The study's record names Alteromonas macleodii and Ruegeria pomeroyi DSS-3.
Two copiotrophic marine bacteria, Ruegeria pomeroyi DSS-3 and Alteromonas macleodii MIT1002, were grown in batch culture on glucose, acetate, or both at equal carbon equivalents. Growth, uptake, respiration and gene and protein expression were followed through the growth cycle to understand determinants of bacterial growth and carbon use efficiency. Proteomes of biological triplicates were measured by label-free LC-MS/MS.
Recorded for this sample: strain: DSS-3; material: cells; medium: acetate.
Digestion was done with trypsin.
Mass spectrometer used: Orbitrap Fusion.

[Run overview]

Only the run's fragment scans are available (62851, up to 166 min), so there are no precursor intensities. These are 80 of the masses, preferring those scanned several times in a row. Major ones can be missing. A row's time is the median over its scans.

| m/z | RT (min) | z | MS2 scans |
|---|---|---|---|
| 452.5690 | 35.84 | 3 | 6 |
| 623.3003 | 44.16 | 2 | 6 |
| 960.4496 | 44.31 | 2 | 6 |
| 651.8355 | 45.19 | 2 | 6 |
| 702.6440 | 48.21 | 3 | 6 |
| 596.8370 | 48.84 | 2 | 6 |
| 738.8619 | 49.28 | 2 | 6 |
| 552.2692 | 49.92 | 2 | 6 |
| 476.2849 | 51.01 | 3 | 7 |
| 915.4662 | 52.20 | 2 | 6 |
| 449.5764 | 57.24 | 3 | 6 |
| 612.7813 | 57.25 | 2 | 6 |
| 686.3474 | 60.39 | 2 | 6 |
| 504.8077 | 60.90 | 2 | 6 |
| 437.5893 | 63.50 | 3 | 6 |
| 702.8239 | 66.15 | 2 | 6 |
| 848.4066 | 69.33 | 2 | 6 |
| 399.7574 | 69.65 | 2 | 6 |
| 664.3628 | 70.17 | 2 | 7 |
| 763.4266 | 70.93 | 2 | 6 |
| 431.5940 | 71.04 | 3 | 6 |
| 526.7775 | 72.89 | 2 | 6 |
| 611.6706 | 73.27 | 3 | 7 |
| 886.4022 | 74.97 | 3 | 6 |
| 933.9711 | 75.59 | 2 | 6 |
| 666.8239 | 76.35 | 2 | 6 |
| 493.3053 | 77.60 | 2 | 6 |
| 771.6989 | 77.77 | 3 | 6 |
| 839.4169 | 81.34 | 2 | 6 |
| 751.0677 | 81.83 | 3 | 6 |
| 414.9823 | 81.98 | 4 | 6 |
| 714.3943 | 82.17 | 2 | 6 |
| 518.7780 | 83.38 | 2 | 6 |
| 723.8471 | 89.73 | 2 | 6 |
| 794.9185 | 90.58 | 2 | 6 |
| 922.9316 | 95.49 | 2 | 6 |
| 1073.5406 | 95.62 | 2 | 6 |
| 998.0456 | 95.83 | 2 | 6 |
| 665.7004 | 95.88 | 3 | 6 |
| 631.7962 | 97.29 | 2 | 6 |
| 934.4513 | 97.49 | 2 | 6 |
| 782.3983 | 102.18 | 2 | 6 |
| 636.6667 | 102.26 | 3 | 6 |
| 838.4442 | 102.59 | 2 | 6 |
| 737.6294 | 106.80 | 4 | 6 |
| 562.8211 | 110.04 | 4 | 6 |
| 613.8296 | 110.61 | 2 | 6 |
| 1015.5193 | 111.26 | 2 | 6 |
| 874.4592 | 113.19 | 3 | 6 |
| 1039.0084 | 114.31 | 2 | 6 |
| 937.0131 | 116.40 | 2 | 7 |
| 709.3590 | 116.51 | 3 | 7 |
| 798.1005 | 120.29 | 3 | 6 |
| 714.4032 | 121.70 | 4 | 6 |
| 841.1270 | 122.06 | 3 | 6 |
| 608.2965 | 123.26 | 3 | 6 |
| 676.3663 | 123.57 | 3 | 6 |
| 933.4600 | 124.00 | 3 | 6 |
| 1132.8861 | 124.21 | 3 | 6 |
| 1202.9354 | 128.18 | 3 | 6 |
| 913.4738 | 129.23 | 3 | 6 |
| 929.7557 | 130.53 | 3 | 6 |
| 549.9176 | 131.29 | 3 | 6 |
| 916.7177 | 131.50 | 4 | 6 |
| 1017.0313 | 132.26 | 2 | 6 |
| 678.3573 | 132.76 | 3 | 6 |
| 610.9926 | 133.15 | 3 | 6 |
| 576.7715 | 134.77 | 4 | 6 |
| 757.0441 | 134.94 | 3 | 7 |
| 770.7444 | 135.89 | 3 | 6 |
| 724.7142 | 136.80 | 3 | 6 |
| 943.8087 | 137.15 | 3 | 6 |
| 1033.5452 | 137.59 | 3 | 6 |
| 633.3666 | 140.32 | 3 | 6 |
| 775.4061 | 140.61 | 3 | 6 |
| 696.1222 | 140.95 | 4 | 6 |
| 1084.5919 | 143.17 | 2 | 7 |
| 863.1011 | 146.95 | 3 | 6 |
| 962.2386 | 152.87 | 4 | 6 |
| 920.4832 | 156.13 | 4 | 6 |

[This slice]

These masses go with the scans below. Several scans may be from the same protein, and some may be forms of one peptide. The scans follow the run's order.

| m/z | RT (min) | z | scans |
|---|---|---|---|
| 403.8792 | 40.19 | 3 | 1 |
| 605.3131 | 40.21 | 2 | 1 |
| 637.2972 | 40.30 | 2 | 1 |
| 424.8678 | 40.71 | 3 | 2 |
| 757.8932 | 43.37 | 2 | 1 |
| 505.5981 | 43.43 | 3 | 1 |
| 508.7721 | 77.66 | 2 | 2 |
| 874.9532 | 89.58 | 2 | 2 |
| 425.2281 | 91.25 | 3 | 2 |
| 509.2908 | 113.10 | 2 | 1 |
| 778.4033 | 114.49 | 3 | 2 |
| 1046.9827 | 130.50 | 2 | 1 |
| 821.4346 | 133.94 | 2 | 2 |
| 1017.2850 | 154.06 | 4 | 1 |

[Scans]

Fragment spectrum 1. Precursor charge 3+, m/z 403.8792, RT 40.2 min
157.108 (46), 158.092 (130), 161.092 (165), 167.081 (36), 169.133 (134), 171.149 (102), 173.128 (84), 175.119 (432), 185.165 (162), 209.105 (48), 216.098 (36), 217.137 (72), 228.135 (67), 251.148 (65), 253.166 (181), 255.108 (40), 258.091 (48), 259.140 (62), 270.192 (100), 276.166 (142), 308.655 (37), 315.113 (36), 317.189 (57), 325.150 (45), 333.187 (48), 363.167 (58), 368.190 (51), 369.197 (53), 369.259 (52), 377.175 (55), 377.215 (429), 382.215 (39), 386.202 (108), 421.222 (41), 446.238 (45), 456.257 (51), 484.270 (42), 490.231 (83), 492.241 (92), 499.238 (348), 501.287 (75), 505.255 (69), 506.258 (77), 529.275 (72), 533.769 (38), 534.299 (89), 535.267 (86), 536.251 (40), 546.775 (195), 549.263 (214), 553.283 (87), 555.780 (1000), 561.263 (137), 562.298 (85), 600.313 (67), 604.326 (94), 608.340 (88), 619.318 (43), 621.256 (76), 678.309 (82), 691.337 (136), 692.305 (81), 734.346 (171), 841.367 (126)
Interpretation: VLRYEGDTTR
Certainty: firm, 99%
Lower-ranked matches: none in contention
Source protein: Pseudouridine synthase (rluA, Q5LN20)
Fragment ions: y1-H2O = 157.108; y1-NH3 = 158.092; y1 = 175.119; a2 = 185.165; y2-NH3 = 259.140; internal-LR = 270.192; y2 = 276.166; b3 = 369.259; y3 = 377.215; y8-H2O(2+) = 490.231; y4 = 492.241; y8(2+) = 499.238; y9-H2O(2+) = 546.775; y5 = 549.263; y9(2+) = 555.780; internal-LRYE = 562.298; y6 = 678.309; y7 = 841.367

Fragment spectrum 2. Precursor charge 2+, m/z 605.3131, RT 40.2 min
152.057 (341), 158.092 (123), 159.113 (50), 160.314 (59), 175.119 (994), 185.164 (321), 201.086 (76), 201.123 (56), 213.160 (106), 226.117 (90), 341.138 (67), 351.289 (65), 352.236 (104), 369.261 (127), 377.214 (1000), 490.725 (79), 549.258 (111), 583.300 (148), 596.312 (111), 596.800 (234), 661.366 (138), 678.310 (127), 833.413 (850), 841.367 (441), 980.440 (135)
The same neutral mass as scan 1, at another charge and at about the same time. The peaks in common include that scan's b3, y1, y3, y5, y6 and y7.
Interpretation: VLRYEGDTTR
Certainty: firm, 99%
Lower-ranked matches: none in contention
Source protein: Pseudouridine synthase (rluA, Q5LN20)
Fragment ions: y1-NH3 = 158.092; y1 = 175.119; a2 = 185.164; b2 = 213.160; b3-NH3 = 352.236; b3 = 369.261; y3 = 377.214; y8-NH3(2+) = 490.725; y5 = 549.258; precursor-H2O(2+) = 596.312; precursor-NH3(2+) = 596.800; b5 = 661.366; y6 = 678.310; b7 = 833.413; y7 = 841.367; y8-NH3 = 980.440

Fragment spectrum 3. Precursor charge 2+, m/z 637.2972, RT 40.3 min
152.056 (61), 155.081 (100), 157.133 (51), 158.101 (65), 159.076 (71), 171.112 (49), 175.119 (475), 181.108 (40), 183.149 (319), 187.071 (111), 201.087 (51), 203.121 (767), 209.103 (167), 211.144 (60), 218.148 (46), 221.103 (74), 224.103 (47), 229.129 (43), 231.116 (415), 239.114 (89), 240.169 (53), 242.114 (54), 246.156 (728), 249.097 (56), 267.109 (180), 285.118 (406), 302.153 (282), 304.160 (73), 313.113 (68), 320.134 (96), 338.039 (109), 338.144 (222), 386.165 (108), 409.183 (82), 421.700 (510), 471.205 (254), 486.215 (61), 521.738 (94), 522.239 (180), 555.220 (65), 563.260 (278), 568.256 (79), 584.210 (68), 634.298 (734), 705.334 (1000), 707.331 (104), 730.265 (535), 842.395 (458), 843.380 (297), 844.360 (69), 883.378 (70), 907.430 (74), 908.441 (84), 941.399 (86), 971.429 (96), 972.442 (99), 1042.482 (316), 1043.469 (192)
Interpretation: MVAEHAAGMEAR as its M+1 isotope
Certainty: firm, 99%
Lower-ranked matches: none in contention
Source protein: Transcriptional regulator, LysR family (SPO3301, Q5LNB1)
Fragment ions: internal-VA = 171.112; y1 = 175.119; internal-HA-CO = 181.108; internal-AE = 201.087; a2 = 203.121; internal-HA = 209.103; y2-NH3 = 229.129; b2 = 231.116; internal-EH-CO = 239.114; y2 = 246.156; internal-EH-H2O = 249.097; internal-EH = 267.109; b3 = 302.153; internal-AEH-H2O = 320.134; internal-AEH = 338.144; internal-AEHA = 409.183; y8(2+) = 421.700; y9(2+) = 486.215; y10(2+) = 521.738; y10(2+) 13C = 522.239; y5 = 563.260; b5 = 568.256; y6 = 634.298; y7 = 705.334; y8 = 842.395; y9 = 971.429; y10 = 1042.482

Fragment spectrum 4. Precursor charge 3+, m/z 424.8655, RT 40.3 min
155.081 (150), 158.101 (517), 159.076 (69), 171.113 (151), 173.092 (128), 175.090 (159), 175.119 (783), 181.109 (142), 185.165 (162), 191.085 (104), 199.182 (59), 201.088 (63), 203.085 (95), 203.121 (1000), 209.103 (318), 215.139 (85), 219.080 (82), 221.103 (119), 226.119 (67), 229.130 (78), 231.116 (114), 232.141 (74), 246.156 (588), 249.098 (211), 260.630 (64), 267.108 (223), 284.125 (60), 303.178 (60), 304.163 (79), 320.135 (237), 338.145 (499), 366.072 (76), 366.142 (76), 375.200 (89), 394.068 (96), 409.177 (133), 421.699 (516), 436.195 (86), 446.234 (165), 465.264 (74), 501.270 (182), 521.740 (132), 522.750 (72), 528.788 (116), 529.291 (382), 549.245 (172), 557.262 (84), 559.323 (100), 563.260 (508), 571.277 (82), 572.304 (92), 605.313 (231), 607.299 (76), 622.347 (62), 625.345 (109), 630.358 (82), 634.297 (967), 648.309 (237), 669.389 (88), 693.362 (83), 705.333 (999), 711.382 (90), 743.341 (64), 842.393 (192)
Interpretation: MVAEHAAGMEAR
Certainty: firm, 99%
Lower-ranked matches: none in contention
Source protein: Transcriptional regulator, LysR family (SPO3301, Q5LNB1)
Fragment ions: internal-VA = 171.113; internal-AE-CO = 173.092; y1 = 175.119; internal-HA-CO = 181.109; internal-AE = 201.088; a2 = 203.121; internal-HA = 209.103; y2-NH3 = 229.130; b2 = 231.116; y2 = 246.156; internal-EH-H2O = 249.098; internal-EH = 267.108; internal-AEH-H2O = 320.135; internal-AEH = 338.145; y3 = 375.200; y8(2+) = 421.699; y10(2+) = 521.740; y5 = 563.260; y11(2+) = 571.277; y6 = 634.297; y7 = 705.333; y8 = 842.393

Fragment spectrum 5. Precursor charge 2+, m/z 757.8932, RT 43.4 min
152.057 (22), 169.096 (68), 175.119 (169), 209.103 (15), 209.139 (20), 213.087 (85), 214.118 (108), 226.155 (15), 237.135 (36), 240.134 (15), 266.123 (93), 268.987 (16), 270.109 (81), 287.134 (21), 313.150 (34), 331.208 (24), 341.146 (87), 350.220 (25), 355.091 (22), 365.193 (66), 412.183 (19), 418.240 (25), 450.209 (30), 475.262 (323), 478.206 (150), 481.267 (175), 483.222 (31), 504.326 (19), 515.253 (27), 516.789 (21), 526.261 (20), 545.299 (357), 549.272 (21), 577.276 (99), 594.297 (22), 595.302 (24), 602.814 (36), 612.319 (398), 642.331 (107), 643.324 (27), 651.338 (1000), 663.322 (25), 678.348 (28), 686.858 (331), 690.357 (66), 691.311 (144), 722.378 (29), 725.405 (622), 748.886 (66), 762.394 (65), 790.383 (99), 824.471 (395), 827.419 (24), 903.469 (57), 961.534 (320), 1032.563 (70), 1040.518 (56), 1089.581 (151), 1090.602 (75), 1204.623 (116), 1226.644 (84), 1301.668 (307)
Interpretation: AAAPDGAHVLHGSGVR
Certainty: firm, 99%
Lower-ranked matches: none in contention
Source protein: Ser/Thr protein phosphatase family protein (SPO0289, Q5LX73)
Fragment ions: internal-AP = 169.096; y1 = 175.119; internal-AH = 209.103; internal-HV-CO = 209.139; internal-PD = 213.087; b3 = 214.118; internal-HV = 237.135; internal-AAP = 240.134; internal-GAH = 266.123; internal-PDG = 270.109; y3 = 331.208; internal-APDG = 341.146; internal-HVL = 350.220; internal-GAHV = 365.193; y4 = 418.240; y5 = 475.262; internal-PDGAH = 478.206; y9(2+) = 481.267; b6 = 483.222; y10(2+) = 516.789; y11(2+) = 545.299; b12(2+) = 549.272; internal-PDGAHV = 577.276; y12-NH3(2+) = 594.297; y6-NH3 = 595.302; y12(2+) = 602.814; y6 = 612.319; y13-H2O(2+) = 642.331; y13(2+) = 651.338; a8 = 663.322; y14-NH3(2+) = 678.348; y14(2+) = 686.858; b8 = 691.311; y15(2+) = 722.378; y7 = 725.405; precursor-H2O(2+) = 748.886; b9 = 790.383; y8 = 824.471; b10 = 903.469; y9 = 961.534; y10 = 1032.563; b11 = 1040.518; y11 = 1089.581; y12 = 1204.623; y13 = 1301.668

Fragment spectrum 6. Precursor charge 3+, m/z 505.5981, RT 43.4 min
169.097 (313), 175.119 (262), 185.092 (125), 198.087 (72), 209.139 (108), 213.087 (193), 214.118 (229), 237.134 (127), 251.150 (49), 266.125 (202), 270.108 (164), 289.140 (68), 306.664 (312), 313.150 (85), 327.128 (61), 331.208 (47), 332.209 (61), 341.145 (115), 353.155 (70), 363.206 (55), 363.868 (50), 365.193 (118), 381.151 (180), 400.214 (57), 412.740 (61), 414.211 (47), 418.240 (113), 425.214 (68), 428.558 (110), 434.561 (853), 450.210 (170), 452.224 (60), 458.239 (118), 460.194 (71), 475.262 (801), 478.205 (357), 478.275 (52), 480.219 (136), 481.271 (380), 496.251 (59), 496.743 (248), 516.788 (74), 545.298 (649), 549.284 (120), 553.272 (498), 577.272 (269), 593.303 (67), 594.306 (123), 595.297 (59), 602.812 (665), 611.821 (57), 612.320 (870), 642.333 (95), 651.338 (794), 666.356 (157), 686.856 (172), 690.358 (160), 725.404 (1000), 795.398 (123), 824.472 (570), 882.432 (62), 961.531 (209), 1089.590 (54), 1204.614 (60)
The same neutral mass as scan 5, in a different charge state and at about the same time. Recurring here: scan 5's y9(2+), y10(2+), y11, y11(2+), y12, y12(2+), y13(2+) and y14(2+).
Interpretation: AAAPDGAHVLHGSGVR
Certainty: firm, 99%
Lower-ranked matches: none in contention
Source protein: Ser/Thr protein phosphatase family protein (SPO0289, Q5LX73)
Fragment ions: internal-AP = 169.097; y1 = 175.119; internal-PD-CO = 185.092; internal-HV-CO = 209.139; internal-PD = 213.087; b3 = 214.118; internal-HV = 237.134; internal-LH = 251.150; internal-GAH = 266.125; internal-PDG = 270.108; y6(2+) = 306.664; y3 = 331.208; internal-APDG = 341.145; y7(2+) = 363.206; internal-GAHV = 365.193; internal-DGAH = 381.151; y8(2+) = 412.740; y4 = 418.240; y13(3+) = 434.561; y5-NH3 = 458.239; y5 = 475.262; internal-PDGAH = 478.205; y9(2+) = 481.271; y10(2+) = 516.788; y11(2+) = 545.298; internal-PDGAHV = 577.272; y6-H2O = 594.306; y6-NH3 = 595.297; y12(2+) = 602.812; y6 = 612.320; y13-H2O(2+) = 642.333; y13(2+) = 651.338; y14(2+) = 686.856; y7 = 725.404; y8 = 824.472; y9 = 961.531; y11 = 1089.590; y12 = 1204.614

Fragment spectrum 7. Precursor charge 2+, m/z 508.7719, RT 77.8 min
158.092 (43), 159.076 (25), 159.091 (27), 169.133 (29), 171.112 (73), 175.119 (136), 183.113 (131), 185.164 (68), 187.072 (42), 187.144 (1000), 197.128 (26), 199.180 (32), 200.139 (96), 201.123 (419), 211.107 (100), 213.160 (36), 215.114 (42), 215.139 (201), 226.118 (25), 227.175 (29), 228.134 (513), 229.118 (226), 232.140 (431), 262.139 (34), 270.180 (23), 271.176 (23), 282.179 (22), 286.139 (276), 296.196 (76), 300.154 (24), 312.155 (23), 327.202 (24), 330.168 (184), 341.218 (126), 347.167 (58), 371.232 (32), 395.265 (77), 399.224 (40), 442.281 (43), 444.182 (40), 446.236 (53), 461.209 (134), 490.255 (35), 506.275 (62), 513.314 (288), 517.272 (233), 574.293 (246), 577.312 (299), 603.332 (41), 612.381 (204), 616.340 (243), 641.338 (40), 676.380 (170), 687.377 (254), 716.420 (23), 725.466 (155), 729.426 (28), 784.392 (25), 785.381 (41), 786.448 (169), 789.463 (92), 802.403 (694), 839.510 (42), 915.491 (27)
Interpretation: TLDLLNDGR
Certainty: firm, 99%
Lower-ranked matches: none in contention
Source protein: Uncharacterized protein (SPO1254, Q5LU06)
Fragment ions: y1-NH3 = 158.092; y1 = 175.119; a2 = 187.144; b2-H2O = 197.128; internal-LL-CO = 199.180; internal-LN-CO = 200.139; y2-NH3 = 215.114; b2 = 215.139; internal-LL = 227.175; internal-LN = 228.134; y2 = 232.140; b3-H2O = 312.155; b3 = 330.168; internal-LLN = 341.218; y3 = 347.167; y4-NH3 = 444.182; y4 = 461.209; y5 = 574.293; y6 = 687.377; y7-H2O = 784.392; y7-NH3 = 785.381; y7 = 802.403; y8 = 915.491
Probably mixed in: DLGLVAVDRG, charge 2, m/z 507.78; its peaks: b2 = 229.118; b3 = 286.139; b4 = 399.224; y4 = 446.236; y5 = 517.272; y6 = 616.340; y7 = 729.426; y8 = 786.448

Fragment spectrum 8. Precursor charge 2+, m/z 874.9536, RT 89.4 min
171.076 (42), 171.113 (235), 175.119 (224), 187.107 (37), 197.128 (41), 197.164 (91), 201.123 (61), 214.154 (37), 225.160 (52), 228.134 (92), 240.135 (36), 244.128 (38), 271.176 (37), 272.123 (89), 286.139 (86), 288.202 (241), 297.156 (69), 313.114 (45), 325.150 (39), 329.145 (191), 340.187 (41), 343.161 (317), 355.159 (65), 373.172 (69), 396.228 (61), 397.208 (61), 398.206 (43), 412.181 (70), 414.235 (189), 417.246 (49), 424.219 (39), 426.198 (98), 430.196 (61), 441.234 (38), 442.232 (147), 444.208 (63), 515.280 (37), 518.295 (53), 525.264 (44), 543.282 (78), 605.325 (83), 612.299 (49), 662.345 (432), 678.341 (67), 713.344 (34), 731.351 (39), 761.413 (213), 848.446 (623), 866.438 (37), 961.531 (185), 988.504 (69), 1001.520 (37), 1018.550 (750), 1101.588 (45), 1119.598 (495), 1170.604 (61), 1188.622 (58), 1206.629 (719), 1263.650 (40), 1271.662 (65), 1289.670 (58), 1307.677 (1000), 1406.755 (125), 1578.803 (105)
Interpretation: GIGDVTSTGLSVGSTEIR
Certainty: firm, 99%
Lower-ranked matches: none in contention
Source protein: Ser/Thr protein phosphatase family protein (SPO0289, Q5LX73)
Fragment ions: b2 = 171.113; y1 = 175.119; internal-SV = 187.107; internal-VT = 201.123; b3 = 228.134; internal-SVG = 244.128; y2-NH3 = 271.176; internal-GDV = 272.123; internal-IGD = 286.139; y2 = 288.202; b4-H2O = 325.150; b4 = 343.161; internal-GDVT = 373.172; a5 = 414.235; y3 = 417.246; b5-H2O = 424.219; b5 = 442.232; y4 = 518.295; b6-H2O = 525.264; y5 = 605.325; b7-H2O = 612.299; y6 = 662.345; b8-H2O = 713.344; b8 = 731.351; y7 = 761.413; y8 = 848.446; precursor-NH3(2+) = 866.438; y9 = 961.531; y10-NH3 = 1001.520; y10 = 1018.550; y11-H2O = 1101.588; y11 = 1119.598; y12-H2O = 1188.622; y12 = 1206.629; y13-H2O = 1289.670; y13 = 1307.677; y14 = 1406.755; y16 = 1578.803

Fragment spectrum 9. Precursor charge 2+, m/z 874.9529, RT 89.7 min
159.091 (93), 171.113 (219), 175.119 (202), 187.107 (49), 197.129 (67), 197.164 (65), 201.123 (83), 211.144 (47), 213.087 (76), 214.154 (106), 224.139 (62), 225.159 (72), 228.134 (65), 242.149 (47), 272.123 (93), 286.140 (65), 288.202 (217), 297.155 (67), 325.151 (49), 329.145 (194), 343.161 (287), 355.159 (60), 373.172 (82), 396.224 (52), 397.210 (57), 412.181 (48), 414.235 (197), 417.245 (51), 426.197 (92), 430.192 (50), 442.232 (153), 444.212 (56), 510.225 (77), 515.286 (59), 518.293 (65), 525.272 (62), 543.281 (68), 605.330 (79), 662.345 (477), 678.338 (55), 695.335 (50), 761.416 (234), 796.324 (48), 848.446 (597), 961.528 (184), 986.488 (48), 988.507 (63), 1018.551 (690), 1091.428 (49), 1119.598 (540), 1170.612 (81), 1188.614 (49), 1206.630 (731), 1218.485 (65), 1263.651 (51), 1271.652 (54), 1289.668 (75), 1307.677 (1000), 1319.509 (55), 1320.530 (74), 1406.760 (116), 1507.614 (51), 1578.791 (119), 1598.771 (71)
Same precursor as scan 8 and at about the same time. The peaks in common include that scan's y7, y8, y9, y10, y11, y12, y13 and y16.
Interpretation: GIGDVTSTGLSVGSTEIR
Certainty: firm, 99%
Lower-ranked matches: none in contention
Source protein: Ser/Thr protein phosphatase family protein (SPO0289, Q5LX73)
Fragment ions: b2 = 171.113; y1 = 175.119; internal-SV = 187.107; internal-VT = 201.123; b3 = 228.134; internal-GDV = 272.123; internal-IGD = 286.140; y2 = 288.202; b4-H2O = 325.151; b4 = 343.161; internal-GDVT = 373.172; a5 = 414.235; y3 = 417.245; b5 = 442.232; y4 = 518.293; b6-H2O = 525.272; b6 = 543.281; y5 = 605.330; y6 = 662.345; y7 = 761.416; y8 = 848.446; y9 = 961.528; y10 = 1018.551; y11 = 1119.598; y12-H2O = 1188.614; y12 = 1206.630; y13-H2O = 1289.668; y13 = 1307.677; y16 = 1578.791

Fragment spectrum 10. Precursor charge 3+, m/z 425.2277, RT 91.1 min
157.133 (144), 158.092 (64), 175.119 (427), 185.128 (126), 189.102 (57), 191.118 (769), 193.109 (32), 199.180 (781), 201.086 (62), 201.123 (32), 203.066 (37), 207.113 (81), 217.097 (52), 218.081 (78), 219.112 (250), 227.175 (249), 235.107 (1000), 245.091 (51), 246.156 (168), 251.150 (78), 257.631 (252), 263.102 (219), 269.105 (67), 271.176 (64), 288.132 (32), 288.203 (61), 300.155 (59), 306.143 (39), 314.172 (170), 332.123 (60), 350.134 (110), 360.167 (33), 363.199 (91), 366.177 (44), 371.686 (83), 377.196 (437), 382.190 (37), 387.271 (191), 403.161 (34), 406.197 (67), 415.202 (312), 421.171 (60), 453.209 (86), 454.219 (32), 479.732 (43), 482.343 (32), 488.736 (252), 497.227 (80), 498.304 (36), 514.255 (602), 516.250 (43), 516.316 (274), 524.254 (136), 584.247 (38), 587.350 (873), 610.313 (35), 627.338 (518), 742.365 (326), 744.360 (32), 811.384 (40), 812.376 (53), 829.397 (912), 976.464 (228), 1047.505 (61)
Interpretation: ILAFSDLHMAR
Certainty: firm, 99%
Lower-ranked matches: none in contention
Source protein: Ser/Thr protein phosphatase family protein (SPO0289, Q5LX73)
Fragment ions: internal-LA-CO = 157.133; y1-NH3 = 158.092; y1 = 175.119; internal-LA = 185.128; y3(2+) = 189.102; internal-AF-CO = 191.118; a2 = 199.180; internal-SD = 203.066; internal-FS-CO = 207.113; internal-FS-H2O = 217.097; internal-AF = 219.112; b2 = 227.175; internal-FS = 235.107; y2 = 246.156; internal-LH = 251.150; y4(2+) = 257.631; internal-HM = 269.105; internal-AFS-H2O = 288.132; internal-AFS = 306.143; y5(2+) = 314.172; internal-FSD-H2O = 332.123; internal-FSD = 350.134; y3-NH3 = 360.167; internal-DLH = 366.177; y6(2+) = 371.686; y3 = 377.196; internal-LHM = 382.190; y7-H2O(2+) = 406.197; y7(2+) = 415.202; internal-AFSD = 421.171; internal-SDLH = 453.209; y8-H2O(2+) = 479.732; y8(2+) = 488.736; y4-NH3 = 497.227; y4 = 514.255; y9(2+) = 524.254; y5-NH3 = 610.313; y5 = 627.338; y6 = 742.365; y7-H2O = 811.384; y7-NH3 = 812.376; y7 = 829.397; y8 = 976.464; y9 = 1047.505

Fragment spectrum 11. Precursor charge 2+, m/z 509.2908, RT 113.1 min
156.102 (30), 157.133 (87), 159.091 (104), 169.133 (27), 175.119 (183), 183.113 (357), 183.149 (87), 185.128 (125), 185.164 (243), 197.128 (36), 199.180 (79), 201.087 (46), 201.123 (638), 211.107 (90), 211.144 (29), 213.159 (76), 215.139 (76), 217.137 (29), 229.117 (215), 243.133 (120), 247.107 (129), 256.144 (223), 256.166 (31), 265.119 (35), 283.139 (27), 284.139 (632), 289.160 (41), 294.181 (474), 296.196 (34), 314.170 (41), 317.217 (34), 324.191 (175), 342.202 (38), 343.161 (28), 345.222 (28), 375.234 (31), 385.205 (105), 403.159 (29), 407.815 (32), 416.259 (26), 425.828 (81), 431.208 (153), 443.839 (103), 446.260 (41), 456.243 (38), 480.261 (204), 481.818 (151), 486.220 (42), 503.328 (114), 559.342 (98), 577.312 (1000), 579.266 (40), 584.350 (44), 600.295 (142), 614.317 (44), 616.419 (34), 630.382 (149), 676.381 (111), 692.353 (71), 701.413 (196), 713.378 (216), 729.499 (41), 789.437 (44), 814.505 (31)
Interpretation: EVLVPWFK
Certainty: firm, 98%
Lower-ranked matches: none in contention
Source protein: Transcriptional regulator, LysR family (SPO3301, Q5LNB1)
Fragment ions: imm(W) = 159.091; a2 = 201.123; b2-H2O = 211.107; b2 = 229.117; y4(2+) = 289.160; y2 = 294.181; b3-H2O = 324.191; b3 = 342.202; internal-PWF = 431.208; y3 = 480.261; y4 = 577.312; y5 = 676.381

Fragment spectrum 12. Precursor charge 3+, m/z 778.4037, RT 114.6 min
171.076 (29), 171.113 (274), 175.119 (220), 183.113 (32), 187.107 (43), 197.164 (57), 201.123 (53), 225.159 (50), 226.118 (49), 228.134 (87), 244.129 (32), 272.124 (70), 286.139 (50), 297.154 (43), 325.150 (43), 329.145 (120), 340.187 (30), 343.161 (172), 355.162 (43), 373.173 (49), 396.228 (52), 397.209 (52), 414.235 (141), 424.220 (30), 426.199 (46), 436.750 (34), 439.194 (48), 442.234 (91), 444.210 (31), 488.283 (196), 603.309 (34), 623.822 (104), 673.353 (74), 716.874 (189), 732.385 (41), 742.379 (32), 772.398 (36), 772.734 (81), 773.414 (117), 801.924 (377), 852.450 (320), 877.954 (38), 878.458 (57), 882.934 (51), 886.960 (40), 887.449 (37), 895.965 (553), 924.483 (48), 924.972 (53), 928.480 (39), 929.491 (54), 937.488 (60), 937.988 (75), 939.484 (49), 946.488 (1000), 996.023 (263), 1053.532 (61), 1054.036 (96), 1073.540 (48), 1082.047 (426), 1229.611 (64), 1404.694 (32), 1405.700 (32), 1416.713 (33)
Relative to scan 8, this peptide measures about 584.30 Da heavier. Shared peaks include scan 8's b2, b3, b4, b5 and y1.
Interpretation: GIGDVTSTGLSVGSTEIRDAIER
Certainty: firm, 99%
Lower-ranked matches: none in contention
Source protein: Ser/Thr protein phosphatase family protein (SPO0289, Q5LX73)
Fragment ions: b2 = 171.113; y1 = 175.119; internal-VT-H2O = 183.113; internal-SV = 187.107; internal-VT = 201.123; internal-SVG-H2O = 226.118; b3 = 228.134; internal-SVG = 244.129; internal-GDV = 272.124; internal-IGD = 286.139; b4-H2O = 325.150; b4 = 343.161; internal-GDVT = 373.173; a5 = 414.235; b5-H2O = 424.220; y7(2+) = 436.750; b5 = 442.234; y4 = 488.283; y5 = 603.309; y11(2+) = 623.822; y12(2+) = 673.353; y13(2+) = 716.874; y6-NH3 = 742.379; precursor-H2O(3+) = 772.398; precursor-H2O(3+) 13C = 772.734; y14(2+) = 773.414; y15(2+) = 801.924; y16(2+) = 852.450; y17-H2O(2+) = 886.960; y17-NH3(2+) = 887.449; y17(2+) = 895.965; y18-H2O(2+) = 937.488; y18-H2O(2+) 13C = 937.988; y18(2+) = 946.488; y19(2+) = 996.023; y20(2+) = 1053.532; y20(2+) 13C = 1054.036; y21-NH3(2+) = 1073.540; y21(2+) = 1082.047; y11-NH3 = 1229.611

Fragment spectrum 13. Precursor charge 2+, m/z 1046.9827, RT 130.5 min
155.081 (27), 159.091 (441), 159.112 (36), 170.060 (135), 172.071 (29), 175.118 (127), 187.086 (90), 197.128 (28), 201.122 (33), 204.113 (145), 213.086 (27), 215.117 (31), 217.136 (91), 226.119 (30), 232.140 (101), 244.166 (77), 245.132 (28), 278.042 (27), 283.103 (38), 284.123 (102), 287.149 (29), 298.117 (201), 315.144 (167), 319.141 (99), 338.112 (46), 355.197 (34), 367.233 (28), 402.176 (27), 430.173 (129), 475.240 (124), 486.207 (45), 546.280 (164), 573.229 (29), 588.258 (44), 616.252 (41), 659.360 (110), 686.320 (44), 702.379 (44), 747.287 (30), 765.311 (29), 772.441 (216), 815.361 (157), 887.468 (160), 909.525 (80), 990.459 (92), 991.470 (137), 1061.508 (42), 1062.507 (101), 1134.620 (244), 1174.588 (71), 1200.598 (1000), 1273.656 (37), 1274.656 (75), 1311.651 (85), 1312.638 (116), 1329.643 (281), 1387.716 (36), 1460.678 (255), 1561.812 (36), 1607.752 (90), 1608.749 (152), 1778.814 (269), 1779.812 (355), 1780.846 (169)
Interpretation: WQGNFMEPTDDLLAGWGR
Certainty: firm, 99%
Lower-ranked matches: none in contention
Source protein: Uncharacterized protein (SPO1254, Q5LU06)
Fragment ions: imm(W) = 159.091; internal-GN = 172.071; y1 = 175.118; y2 = 232.140; a2 = 287.149; b2-NH3 = 298.117; b2 = 315.144; internal-GNF = 319.141; y4 = 475.240; b4 = 486.207; y5 = 546.280; b5-NH3 = 616.252; y6 = 659.360; b6-NH3 = 747.287; y7 = 772.441; y8 = 887.468; y11 = 1200.598; y12 = 1329.643; y13 = 1460.678; y14 = 1607.752; y14 13C = 1608.749; y16 = 1778.814; y16 13C = 1779.812
Probably mixed in: SVSMADLIVLAGC(cam)AGVEQAAK, charge 2, m/z 1045.53; its peaks: y7 = 702.379; y10 = 990.459; y11 = 1061.508; y12 = 1174.588; y13 = 1273.656

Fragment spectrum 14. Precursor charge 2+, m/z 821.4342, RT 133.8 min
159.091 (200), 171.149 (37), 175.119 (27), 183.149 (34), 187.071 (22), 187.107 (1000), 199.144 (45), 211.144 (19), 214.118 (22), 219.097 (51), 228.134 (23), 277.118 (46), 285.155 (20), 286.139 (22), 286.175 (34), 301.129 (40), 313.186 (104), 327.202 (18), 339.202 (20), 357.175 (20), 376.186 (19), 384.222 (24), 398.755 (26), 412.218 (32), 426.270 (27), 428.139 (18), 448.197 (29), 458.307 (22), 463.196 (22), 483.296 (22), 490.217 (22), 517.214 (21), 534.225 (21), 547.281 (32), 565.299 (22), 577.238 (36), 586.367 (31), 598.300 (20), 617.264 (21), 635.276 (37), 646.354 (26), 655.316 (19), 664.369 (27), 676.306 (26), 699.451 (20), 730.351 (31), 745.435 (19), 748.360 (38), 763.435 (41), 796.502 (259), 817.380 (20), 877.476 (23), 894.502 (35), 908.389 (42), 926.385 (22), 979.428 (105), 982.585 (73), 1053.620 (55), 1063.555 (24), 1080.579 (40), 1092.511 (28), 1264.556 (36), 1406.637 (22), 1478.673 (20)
Interpretation: VVNLGPTVNWFEVPA
Certainty: firm, 99%
Lower-ranked matches: none in contention
Source protein: Ser/Thr protein phosphatase family protein (SPO0289, Q5LX73)
Fragment ions: imm(W) = 159.091; a2 = 171.149; y2 = 187.107; b2 = 199.144; internal-VN = 214.118; internal-NL = 228.134; internal-FE = 277.118; internal-NLG = 285.155; y3 = 286.175; internal-NW = 301.129; b3 = 313.186; internal-VNL = 327.202; internal-FEV = 376.186; internal-VNLG = 384.222; internal-PTVN = 412.218; b4 = 426.270; internal-NWF = 448.197; internal-WFE = 463.196; b5 = 483.296; internal-NWFE = 577.238; internal-PTVNW = 598.300; b7-NH3 = 664.369; y6-H2O = 730.351; y6 = 748.360; b8-NH3 = 763.435; b9-NH3 = 877.476; b9 = 894.502; b10-NH3 = 1063.555; b10 = 1080.579

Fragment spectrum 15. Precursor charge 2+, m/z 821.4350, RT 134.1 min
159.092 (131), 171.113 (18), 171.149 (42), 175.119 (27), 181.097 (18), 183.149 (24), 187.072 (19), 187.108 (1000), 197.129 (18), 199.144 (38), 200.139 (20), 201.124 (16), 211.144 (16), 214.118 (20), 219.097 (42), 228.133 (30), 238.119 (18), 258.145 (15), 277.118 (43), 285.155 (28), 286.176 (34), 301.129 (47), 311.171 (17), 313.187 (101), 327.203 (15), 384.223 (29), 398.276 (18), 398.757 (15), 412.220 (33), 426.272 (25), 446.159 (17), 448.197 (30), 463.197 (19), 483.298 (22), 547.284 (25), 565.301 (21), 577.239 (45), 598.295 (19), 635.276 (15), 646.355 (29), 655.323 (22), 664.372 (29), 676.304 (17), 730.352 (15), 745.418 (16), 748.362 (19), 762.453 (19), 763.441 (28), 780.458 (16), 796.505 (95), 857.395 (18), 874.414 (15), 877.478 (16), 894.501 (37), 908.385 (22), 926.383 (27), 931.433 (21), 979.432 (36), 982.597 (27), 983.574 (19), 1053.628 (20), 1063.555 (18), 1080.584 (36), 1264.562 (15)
The same precursor as scan 14 and at about the same time. Recurring here: that scan's b3, b4, b5, b9, b10, y2, y3 and y6.
Interpretation: VVNLGPTVNWFEVPA
Certainty: firm, 99%
Lower-ranked matches: none in contention
Source protein: Ser/Thr protein phosphatase family protein (SPO0289, Q5LX73)
Fragment ions: imm(W) = 159.092; internal-LG = 171.113; a2 = 171.149; y2 = 187.108; internal-VP = 197.129; b2 = 199.144; internal-NL-CO = 200.139; internal-TV = 201.124; internal-VN = 214.118; internal-NL = 228.133; internal-FE = 277.118; internal-NLG = 285.155; y3 = 286.176; internal-NW = 301.129; b3 = 313.187; internal-VNL = 327.203; internal-VNLG = 384.223; a4 = 398.276; internal-PTVN = 412.220; b4 = 426.272; internal-NWF = 448.197; internal-WFE = 463.197; b5 = 483.298; internal-NWFE = 577.239; internal-PTVNW = 598.295; b7-NH3 = 664.372; y6-H2O = 730.352; y6 = 748.362; b8-H2O = 762.453; b8-NH3 = 763.441; b8 = 780.458; b9-NH3 = 877.478; b9 = 894.501; b10-NH3 = 1063.555; b10 = 1080.584

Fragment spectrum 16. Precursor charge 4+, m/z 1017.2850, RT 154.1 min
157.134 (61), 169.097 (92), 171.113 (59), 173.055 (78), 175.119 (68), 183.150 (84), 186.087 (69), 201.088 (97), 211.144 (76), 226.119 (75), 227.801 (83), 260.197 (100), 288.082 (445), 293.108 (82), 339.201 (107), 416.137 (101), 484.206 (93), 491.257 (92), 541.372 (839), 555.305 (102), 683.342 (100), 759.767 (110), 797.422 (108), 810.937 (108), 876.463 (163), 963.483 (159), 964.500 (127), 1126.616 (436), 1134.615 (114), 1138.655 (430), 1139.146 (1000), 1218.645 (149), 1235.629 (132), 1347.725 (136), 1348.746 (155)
Interpretation: unassigned

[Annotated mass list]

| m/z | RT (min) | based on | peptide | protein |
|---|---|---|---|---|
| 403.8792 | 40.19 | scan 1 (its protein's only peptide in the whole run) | VLRYEGDTTR | rluA (rests on one peptide) |
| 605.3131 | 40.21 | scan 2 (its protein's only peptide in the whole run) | VLRYEGDTTR | rluA (rests on one peptide) |
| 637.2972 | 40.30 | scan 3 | MVAEHAAGMEAR as its M+1 isotope | Transcriptional regulator, LysR family (Q5LNB1) |
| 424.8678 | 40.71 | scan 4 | MVAEHAAGMEAR | Transcriptional regulator, LysR family (Q5LNB1) |
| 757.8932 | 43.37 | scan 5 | AAAPDGAHVLHGSGVR | Ser/Thr protein phosphatase family protein (Q5LX73) |
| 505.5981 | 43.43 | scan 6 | AAAPDGAHVLHGSGVR | Ser/Thr protein phosphatase family protein (Q5LX73) |
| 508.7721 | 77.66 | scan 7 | TLDLLNDGR | Uncharacterized protein (Q5LU06) |
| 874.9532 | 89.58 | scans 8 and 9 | GIGDVTSTGLSVGSTEIR | Ser/Thr protein phosphatase family protein (Q5LX73) |
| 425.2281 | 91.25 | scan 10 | ILAFSDLHMAR | Ser/Thr protein phosphatase family protein (Q5LX73) |
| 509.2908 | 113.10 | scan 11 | EVLVPWFK | Transcriptional regulator, LysR family (Q5LNB1) |
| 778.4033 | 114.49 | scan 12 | GIGDVTSTGLSVGSTEIRDAIER | Ser/Thr protein phosphatase family protein (Q5LX73) |
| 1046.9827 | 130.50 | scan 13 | WQGNFMEPTDDLLAGWGR | Uncharacterized protein (Q5LU06) |
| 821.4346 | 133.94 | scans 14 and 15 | VVNLGPTVNWFEVPA | Ser/Thr protein phosphatase family protein (Q5LX73) |
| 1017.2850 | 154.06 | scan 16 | unlabelled | - |

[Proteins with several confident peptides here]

- Scans 3, 4 and 11: 2 peptides of Transcriptional regulator, LysR family (SPO3301, Q5LNB1). These scans cover residues 63-74 and 273-280 of its 288 residues.
- Scans 5, 6, 8, 9, 10, 12, 14 and 15: 5 peptides of Ser/Thr protein phosphatase family protein (SPO0289, Q5LX73). These scans cover residues 3-13, 71-86, 137-159 and 185-199 of its 199 residues.
- Scans 7 and 13: 2 peptides of Uncharacterized protein (SPO1254, Q5LU06). These scans cover residues 67-84 and 147-155 of its 197 residues.